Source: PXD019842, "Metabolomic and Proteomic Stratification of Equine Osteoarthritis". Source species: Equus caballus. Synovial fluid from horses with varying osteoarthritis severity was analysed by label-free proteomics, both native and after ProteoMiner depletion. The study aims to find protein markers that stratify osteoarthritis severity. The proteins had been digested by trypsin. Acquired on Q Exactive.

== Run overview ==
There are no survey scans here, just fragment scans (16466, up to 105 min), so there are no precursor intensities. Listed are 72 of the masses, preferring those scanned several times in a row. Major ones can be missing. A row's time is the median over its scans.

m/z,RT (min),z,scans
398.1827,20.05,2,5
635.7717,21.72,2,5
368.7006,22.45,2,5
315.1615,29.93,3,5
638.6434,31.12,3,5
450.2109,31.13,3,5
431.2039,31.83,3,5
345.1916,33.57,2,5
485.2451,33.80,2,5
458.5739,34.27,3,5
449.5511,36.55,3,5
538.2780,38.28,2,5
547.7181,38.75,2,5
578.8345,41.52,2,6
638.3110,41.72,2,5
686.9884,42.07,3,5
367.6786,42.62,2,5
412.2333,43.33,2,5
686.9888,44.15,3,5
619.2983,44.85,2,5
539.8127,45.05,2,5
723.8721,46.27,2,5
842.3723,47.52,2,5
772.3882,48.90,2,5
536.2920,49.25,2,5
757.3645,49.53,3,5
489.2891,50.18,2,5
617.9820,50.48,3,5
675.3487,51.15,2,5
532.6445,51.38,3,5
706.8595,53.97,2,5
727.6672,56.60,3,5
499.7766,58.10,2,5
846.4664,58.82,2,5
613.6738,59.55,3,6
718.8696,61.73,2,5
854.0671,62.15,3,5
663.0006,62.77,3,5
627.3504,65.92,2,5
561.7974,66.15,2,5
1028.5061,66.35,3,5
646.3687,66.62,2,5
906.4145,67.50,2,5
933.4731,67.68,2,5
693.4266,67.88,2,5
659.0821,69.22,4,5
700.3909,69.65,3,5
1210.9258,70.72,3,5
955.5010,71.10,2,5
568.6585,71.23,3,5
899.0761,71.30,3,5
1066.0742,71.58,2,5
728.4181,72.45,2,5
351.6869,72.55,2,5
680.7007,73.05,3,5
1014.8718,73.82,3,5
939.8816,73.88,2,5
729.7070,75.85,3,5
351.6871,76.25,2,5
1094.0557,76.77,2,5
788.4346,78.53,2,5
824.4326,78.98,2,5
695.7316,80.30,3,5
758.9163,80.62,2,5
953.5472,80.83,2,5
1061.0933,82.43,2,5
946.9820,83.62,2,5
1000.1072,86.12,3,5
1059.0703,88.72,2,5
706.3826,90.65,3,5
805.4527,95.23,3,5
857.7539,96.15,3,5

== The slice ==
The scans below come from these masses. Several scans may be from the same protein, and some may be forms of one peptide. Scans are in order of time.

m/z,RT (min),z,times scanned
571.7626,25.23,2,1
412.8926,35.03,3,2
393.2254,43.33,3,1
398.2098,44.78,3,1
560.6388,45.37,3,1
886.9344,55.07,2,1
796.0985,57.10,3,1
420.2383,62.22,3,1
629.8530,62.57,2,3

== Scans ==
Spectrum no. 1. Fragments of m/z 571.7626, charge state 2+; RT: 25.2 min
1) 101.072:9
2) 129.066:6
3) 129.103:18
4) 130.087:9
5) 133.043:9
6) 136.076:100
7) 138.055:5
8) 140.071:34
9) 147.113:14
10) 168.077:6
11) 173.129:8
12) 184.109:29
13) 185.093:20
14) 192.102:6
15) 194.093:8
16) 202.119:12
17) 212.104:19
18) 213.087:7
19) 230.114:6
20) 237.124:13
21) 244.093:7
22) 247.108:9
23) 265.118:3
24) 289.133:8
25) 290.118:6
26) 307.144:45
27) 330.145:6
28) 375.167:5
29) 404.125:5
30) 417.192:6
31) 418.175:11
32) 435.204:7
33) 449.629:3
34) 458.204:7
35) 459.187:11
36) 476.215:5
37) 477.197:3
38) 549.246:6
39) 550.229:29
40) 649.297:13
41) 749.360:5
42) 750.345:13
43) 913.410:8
Suggested sequence: QTYTVN[Deamidated]QC[Carbamidomethyl]K - high
Protein: Ceruloplasmin (CP, F6PQ46)
Assigned peaks:
- y1, 147.113
- y2, 307.144
- y3, 435.204
- y4, 550.229
- y5, 649.297
- y6, 750.345
- y7, 913.410
- b2, 230.114
- y1-H2O, 129.103
- y1-NH3, 130.087
- y2-H2O, 289.133
- y2-NH3, 290.118
- y3-H2O, 417.192
- y3-NH3, 418.175
- b2-H2O, 212.104
- b2-NH3, 213.087
- b3-H2O, 375.167
- b4-H2O, 476.215
- b4-NH3, 477.197
- a1, 101.072
- a2, 202.119
- int TY-CO, 237.124
- int N[Deamidated]Q, 244.093
- int TY-H2O, 247.108
- int TY, 265.118
- int N[Deamidated]QC[Carbamidomethyl], 404.125
- C(cam) immonium, 133.043
- Y immonium, 136.076

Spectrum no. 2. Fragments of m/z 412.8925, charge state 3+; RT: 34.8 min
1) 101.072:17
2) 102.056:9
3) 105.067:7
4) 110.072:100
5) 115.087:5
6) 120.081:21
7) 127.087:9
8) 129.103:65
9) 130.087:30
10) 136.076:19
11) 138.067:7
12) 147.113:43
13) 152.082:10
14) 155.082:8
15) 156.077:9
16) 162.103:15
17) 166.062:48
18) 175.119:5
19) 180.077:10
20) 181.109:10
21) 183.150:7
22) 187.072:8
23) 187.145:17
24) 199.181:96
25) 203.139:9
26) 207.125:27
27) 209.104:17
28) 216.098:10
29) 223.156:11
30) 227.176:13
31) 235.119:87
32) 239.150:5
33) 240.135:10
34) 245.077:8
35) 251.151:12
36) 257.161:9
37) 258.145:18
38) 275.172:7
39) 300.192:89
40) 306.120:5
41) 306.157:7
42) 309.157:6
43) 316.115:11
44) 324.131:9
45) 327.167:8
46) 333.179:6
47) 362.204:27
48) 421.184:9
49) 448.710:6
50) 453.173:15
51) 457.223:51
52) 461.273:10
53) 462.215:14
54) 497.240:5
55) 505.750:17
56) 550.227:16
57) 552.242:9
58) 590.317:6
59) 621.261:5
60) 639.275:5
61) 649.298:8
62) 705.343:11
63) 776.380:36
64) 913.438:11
Suggested sequence: LLPHADEVSQK - high
Protein: Apolipoprotein A-IV (APOA4, A0A5F5PEE6)
Assigned peaks:
- y1, 147.113
- y2, 275.172
- y3, 362.204
- y4, 461.273
- y5, 590.317
- y6, 705.343
- y8, 913.438
- y8++, 457.223
- y9++, 505.750
- b2, 227.176
- y1-H2O, 129.103
- y1-NH3, 130.087
- y2-H2O, 257.161
- y2-NH3, 258.145
- y8-NH3++, 448.710
- y9-NH3++, 497.240
- a2, 199.181
- int PHA, 306.157
- int ADE, 316.115
- int HAD, 324.131
- int PHAD, 421.184
- int HADE, 453.173
- int PHADE, 550.227
- int PHADEV, 649.298
- Q immonium, 101.072
- E immonium, 102.056
- H immonium, 110.072

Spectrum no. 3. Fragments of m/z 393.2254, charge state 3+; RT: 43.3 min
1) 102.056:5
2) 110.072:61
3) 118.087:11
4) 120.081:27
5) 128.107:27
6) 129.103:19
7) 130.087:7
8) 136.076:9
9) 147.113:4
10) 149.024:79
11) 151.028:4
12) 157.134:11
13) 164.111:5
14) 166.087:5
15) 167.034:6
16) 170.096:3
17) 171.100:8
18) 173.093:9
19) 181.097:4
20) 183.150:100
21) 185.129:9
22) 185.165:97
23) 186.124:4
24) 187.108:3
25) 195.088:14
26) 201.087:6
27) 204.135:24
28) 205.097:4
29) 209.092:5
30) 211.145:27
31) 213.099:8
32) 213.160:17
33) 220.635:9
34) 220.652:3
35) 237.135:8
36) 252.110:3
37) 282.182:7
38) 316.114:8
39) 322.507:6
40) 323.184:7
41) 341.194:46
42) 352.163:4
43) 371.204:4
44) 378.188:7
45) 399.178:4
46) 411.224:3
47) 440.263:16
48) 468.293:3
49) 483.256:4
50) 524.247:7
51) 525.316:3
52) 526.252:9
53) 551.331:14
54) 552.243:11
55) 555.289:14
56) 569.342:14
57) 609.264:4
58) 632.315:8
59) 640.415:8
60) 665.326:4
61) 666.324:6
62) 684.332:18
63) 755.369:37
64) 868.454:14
Suggested sequence: LVPLAEDVHGK - high
Protein: Apolipoprotein A-IV (APOA4, A0A5F5PEE6)
Assigned peaks:
- y1, 147.113
- y2, 204.135
- y3, 341.194
- y3++, 171.100
- y4, 440.263
- y4++, 220.635
- y5, 555.289
- y6, 684.332
- y7, 755.369
- y7++, 378.188
- y8, 868.454
- y9++, 483.256
- y9+++, 322.507
- b2, 213.160
- y1-H2O, 129.103
- y1-NH3, 130.087
- y2-H2O, 186.124
- y2-NH3, 187.108
- y3-H2O, 323.184
- y6-H2O, 666.324
- a2, 185.165
- int LA-CO, 157.134
- int AE-CO, 173.093
- int PL-CO, 183.150
- int LA, 185.129
- int HG, 195.088
- int AE, 201.087
- int PL, 211.145
- int VH, 237.135
- int PLA, 282.182
- int AED, 316.114
- int DVH, 352.163
- int PLAE, 411.224
- int PLAED, 526.252
- E immonium, 102.056
- H immonium, 110.072

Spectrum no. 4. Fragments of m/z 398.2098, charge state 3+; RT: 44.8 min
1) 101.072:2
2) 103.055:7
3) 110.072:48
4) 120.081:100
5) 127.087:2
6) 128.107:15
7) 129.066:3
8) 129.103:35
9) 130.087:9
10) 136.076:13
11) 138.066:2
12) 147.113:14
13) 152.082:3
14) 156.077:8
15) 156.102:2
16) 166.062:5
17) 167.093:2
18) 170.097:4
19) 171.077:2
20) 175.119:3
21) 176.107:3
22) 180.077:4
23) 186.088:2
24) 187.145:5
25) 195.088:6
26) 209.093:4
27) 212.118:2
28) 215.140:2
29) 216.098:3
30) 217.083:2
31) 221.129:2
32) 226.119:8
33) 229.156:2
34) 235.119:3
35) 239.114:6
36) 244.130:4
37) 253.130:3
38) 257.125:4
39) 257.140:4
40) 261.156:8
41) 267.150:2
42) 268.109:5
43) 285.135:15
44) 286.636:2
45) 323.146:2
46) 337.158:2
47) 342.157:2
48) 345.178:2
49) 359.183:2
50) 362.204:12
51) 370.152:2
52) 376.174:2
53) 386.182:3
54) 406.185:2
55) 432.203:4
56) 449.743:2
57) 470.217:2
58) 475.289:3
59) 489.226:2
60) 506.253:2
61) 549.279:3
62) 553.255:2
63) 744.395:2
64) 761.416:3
Suggested sequence: FFHGQTLTNK - high
Protein: Ceruloplasmin (CP, F6PQ46)
Assigned peaks:
- y1, 147.113
- y2, 261.156
- y3, 362.204
- y4, 475.289
- y7, 761.416
- y8++, 449.743
- b3, 432.203
- b4, 489.226
- y1-H2O, 129.103
- y1-NH3, 130.087
- y2-NH3, 244.130
- y3-NH3, 345.178
- y7-NH3, 744.395
- a2, 267.150
- int HG-CO, 167.093
- int GQ, 186.088
- int TL-CO, 187.145
- int HG, 195.088
- int TL, 215.140
- int TN, 216.098
- int FH-CO, 257.140
- int FH, 285.135
- int HGQ, 323.146
- int FHG, 342.157
- int FHGQ, 470.217
- Q immonium, 101.072
- H immonium, 110.072
- F immonium, 120.081

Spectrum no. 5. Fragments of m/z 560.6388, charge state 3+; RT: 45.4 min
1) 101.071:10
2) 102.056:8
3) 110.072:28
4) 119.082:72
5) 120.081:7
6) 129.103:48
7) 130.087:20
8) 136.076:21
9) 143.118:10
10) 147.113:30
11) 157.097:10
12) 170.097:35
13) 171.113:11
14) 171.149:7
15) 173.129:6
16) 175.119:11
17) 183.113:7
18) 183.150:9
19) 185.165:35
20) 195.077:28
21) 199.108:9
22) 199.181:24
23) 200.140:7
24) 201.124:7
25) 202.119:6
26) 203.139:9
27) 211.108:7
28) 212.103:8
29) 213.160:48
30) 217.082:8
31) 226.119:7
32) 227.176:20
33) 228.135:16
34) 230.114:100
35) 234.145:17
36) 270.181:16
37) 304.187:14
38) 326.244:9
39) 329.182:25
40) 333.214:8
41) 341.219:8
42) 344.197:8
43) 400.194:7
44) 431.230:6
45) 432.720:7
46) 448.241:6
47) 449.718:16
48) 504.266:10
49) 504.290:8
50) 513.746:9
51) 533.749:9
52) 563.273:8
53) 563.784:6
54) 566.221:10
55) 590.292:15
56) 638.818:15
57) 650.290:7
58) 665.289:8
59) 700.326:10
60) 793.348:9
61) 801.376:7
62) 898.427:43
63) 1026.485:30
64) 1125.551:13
Suggested sequence: TQVLLVGAPTHDDVSK - high
Protein: Phosphatidylinositol-glycan-specific phospholipase D (GPLD1, A0A9L0RLW0)
Assigned peaks:
- y1, 147.113
- y2, 234.145
- y3, 333.214
- y4, 448.241
- y5, 563.273
- y6, 700.326
- y7, 801.376
- y8, 898.427
- y8++, 449.718
- y10, 1026.485
- y10++, 513.746
- y11, 1125.551
- b2, 230.114
- b3, 329.182
- y1-H2O, 129.103
- y1-NH3, 130.087
- b2-H2O, 212.103
- a2, 202.119
- int GAP, 226.119
- int VGA, 228.135
- int LVG, 270.181
- int VLL, 326.244
- int QVL, 341.219
- int PTHDD, 566.221
- int PTHDDV, 665.289
- Q immonium, 101.071
- H immonium, 110.072

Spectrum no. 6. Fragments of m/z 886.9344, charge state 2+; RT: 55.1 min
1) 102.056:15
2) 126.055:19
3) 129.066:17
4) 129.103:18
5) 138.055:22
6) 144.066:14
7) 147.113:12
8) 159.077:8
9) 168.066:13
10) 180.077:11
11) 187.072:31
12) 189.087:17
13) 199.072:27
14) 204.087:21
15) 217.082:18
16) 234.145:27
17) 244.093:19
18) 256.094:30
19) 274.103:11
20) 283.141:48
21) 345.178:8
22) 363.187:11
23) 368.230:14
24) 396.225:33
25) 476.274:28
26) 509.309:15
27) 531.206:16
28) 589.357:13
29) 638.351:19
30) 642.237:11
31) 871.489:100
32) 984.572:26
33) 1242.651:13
Suggested sequence: DTGEGAEELPGQILESK - high
Protein: Cell growth regulator with EF hand domain protein 1 (CGREF1, F6RYJ8)
Assigned peaks:
- y1, 147.113
- y2, 234.145
- y3, 363.187
- y4, 476.274
- y5, 589.357
- y8, 871.489
- y9, 984.572
- y11, 1242.651
- b2, 217.082
- b3, 274.103
- b6, 531.206
- y1-H2O, 129.103
- y3-H2O, 345.178
- b2-H2O, 199.072
- b3-H2O, 256.094
- b7-H2O, 642.237
- a2, 189.087
- int GA, 129.066
- int TG, 159.077
- int GE, 187.072
- int GEG, 244.093
- int PGQ, 283.141
- int LPGQ, 396.225
- int PGQIL, 509.309
- int PGQILE, 638.351
- E immonium, 102.056

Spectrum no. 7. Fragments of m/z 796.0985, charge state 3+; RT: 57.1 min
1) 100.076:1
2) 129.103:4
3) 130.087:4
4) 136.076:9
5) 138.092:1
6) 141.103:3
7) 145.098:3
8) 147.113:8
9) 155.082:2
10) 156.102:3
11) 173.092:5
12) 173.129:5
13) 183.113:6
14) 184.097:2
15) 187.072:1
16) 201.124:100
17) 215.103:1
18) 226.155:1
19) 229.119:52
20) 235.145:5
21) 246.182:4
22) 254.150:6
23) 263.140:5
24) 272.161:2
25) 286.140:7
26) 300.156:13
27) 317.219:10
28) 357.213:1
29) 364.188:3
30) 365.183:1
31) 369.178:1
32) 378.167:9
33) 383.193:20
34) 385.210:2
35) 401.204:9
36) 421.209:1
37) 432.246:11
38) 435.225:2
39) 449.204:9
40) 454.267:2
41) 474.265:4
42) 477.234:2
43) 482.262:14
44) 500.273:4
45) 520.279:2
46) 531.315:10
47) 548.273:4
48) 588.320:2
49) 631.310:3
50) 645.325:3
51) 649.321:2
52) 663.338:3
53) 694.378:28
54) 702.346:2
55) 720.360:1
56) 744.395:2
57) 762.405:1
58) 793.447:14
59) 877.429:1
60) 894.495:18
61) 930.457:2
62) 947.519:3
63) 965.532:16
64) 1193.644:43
Suggested sequence: no reliable match

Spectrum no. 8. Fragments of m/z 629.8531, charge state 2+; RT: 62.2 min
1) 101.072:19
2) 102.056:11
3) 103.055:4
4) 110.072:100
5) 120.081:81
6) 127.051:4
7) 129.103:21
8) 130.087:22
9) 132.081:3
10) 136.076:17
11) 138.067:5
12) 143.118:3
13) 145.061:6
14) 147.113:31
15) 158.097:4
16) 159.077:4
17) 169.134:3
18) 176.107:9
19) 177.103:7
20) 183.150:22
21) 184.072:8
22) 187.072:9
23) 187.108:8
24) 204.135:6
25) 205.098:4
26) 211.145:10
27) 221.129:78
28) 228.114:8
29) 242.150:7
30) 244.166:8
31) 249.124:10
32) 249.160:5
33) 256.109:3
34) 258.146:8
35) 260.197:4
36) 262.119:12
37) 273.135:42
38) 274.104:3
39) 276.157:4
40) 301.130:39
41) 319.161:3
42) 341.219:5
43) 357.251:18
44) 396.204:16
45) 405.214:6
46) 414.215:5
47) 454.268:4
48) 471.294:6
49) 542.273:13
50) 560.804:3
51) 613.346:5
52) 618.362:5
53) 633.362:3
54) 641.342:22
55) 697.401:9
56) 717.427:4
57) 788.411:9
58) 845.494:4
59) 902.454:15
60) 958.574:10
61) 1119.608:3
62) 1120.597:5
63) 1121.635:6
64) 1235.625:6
Suggested sequence: HYLQVFNPIK - high
Protein: Ceruloplasmin (CP, F6PQ46)
Assigned peaks:
- y1, 147.113
- y2, 260.197
- y3, 357.251
- y4, 471.294
- y5, 618.362
- y6, 717.427
- y7, 845.494
- y8, 958.574
- y9, 1121.635
- b2, 301.130
- b3, 414.215
- b4, 542.273
- b5, 641.342
- b6, 788.411
- b7, 902.454
- y1-H2O, 129.103
- y1-NH3, 130.087
- y4-NH3, 454.268
- b3-H2O, 396.204
- a2, 273.135
- a5, 613.346
- int PI-CO, 183.150
- int PI, 211.145
- int LQ, 242.150
- int FN, 262.119
- int LQV, 341.219
- int YLQ, 405.214
- Q immonium, 101.072
- H immonium, 110.072
- F immonium, 120.081
- Y immonium, 136.076

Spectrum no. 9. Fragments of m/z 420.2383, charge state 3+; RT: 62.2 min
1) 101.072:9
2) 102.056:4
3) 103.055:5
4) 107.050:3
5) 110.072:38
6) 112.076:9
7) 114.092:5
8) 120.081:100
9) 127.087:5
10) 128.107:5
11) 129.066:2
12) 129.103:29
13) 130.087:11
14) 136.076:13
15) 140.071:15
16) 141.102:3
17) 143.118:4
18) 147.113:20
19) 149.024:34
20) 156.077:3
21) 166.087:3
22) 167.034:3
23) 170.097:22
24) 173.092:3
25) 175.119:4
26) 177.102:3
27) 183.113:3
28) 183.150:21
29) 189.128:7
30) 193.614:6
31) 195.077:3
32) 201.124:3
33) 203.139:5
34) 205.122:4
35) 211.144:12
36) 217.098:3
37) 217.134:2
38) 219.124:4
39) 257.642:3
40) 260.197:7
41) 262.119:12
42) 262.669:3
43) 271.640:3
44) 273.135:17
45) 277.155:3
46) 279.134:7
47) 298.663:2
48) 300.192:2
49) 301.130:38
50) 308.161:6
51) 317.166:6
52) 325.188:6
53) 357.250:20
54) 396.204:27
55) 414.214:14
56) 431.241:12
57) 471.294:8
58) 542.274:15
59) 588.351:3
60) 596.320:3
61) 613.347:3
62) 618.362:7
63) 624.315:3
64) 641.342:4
Same neutral mass as scan 8, at another charge and at about the same time. Shared peaks include scan 8's b3, b4, b5, y1, y2, y3, y4 and y5.
Suggested sequence: HYLQVFNPIK - high
Protein: Ceruloplasmin (CP, F6PQ46)
Assigned peaks:
- y1, 147.113
- y2, 260.197
- y3, 357.250
- y4, 471.294
- y5, 618.362
- b2, 301.130
- b3, 414.214
- b4, 542.274
- b4++, 271.640
- b5, 641.342
- y1-H2O, 129.103
- y1-NH3, 130.087
- b3-H2O, 396.204
- b5-NH3, 624.315
- a2, 273.135
- a5, 613.347
- int PI-CO, 183.150
- int PI, 211.144
- int FN, 262.119
- int YL, 277.155
- int NPI, 325.188
- Q immonium, 101.072
- H immonium, 110.072
- F immonium, 120.081
- Y immonium, 136.076

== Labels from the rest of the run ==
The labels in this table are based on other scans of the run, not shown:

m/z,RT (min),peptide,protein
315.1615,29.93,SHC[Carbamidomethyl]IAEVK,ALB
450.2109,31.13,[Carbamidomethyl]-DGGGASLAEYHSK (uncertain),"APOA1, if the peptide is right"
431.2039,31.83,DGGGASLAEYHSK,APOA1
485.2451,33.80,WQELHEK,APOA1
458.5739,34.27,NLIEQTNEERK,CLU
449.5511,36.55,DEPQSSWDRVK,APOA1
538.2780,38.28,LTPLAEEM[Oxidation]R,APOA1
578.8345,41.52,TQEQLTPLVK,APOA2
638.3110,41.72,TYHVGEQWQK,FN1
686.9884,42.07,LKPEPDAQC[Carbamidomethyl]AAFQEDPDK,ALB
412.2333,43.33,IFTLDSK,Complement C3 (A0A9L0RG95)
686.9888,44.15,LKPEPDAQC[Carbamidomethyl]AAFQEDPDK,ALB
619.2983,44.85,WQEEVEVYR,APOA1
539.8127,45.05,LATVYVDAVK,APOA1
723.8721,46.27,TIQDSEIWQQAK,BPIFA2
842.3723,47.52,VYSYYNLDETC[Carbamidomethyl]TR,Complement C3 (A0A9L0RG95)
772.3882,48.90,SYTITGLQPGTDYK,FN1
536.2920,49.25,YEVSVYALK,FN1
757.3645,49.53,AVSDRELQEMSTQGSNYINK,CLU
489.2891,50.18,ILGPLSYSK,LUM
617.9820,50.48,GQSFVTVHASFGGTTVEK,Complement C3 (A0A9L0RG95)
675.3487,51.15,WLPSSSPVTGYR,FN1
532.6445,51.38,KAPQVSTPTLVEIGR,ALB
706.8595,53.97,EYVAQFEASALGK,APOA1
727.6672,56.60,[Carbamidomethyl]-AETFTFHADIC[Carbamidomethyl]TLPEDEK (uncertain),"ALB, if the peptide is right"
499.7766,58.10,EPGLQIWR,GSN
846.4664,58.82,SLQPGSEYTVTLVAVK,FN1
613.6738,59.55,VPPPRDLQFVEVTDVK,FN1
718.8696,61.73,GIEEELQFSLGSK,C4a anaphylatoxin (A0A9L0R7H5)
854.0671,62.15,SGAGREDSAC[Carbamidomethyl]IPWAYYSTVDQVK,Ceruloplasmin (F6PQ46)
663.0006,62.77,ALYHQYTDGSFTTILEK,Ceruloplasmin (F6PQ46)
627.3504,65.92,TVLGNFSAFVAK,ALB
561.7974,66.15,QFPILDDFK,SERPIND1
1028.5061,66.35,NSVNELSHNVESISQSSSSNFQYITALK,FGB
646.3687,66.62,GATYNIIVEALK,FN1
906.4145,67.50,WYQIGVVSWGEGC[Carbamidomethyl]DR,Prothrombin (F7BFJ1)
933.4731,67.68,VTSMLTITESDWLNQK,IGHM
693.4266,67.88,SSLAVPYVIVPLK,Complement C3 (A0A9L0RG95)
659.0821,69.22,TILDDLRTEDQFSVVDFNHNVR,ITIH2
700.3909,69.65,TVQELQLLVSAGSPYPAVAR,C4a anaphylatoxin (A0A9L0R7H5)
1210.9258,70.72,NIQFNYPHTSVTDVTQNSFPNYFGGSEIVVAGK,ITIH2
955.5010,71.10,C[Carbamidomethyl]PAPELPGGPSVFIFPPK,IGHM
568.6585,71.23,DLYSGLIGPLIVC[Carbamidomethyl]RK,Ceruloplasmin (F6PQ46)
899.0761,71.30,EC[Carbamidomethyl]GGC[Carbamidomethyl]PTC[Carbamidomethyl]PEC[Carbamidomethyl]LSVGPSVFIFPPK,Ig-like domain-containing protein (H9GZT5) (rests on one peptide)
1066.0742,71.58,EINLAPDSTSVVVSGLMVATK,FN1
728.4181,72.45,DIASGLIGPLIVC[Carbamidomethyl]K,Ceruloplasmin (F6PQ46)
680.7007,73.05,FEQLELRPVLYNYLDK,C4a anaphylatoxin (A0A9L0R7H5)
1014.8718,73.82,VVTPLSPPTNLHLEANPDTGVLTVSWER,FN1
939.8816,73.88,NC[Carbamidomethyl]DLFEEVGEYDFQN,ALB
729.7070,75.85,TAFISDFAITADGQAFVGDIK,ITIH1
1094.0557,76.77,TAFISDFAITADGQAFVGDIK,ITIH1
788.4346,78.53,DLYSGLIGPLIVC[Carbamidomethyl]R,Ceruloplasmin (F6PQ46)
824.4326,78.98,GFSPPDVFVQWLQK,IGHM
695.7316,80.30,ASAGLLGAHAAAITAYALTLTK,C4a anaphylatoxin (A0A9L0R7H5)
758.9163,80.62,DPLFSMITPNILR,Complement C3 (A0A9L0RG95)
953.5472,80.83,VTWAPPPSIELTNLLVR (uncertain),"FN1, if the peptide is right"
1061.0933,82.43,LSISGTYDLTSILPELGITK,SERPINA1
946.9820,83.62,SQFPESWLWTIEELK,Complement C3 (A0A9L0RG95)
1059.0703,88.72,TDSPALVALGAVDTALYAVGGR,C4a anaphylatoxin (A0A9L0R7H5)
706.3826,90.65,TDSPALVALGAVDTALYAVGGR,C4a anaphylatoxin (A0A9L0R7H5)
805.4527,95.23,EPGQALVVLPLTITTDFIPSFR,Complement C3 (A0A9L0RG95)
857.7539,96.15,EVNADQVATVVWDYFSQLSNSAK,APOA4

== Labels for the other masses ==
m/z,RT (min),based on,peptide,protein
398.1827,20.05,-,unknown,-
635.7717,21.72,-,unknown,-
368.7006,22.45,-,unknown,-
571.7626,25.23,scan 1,QTYTVN[Deamidated]QC[Carbamidomethyl]K,Ceruloplasmin (F6PQ46)
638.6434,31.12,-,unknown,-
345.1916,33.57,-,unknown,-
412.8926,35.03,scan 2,LLPHADEVSQK,APOA4
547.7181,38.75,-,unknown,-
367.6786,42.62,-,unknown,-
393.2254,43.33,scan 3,LVPLAEDVHGK,APOA4
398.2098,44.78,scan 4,FFHGQTLTNK,Ceruloplasmin (F6PQ46)
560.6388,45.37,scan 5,TQVLLVGAPTHDDVSK,GPLD1
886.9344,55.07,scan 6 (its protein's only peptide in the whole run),DTGEGAEELPGQILESK,CGREF1 (rests on one peptide)
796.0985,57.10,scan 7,unknown,-
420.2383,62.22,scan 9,HYLQVFNPIK,Ceruloplasmin (F6PQ46)
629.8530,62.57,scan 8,HYLQVFNPIK,Ceruloplasmin (F6PQ46)
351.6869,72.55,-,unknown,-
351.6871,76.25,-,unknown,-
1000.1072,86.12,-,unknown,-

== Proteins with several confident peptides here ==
- Scans 1, 4, 8 and 9: 3 peptides of Ceruloplasmin (CP, F6PQ46). These scans cover residues 297-306, 710-718 and 901-910 of its 1066 residues.
- Scans 2 and 3: 2 peptides of Apolipoprotein A-IV (APOA4, A0A5F5PEE6). These scans cover residues 113-123 and 267-277 of its 381 residues.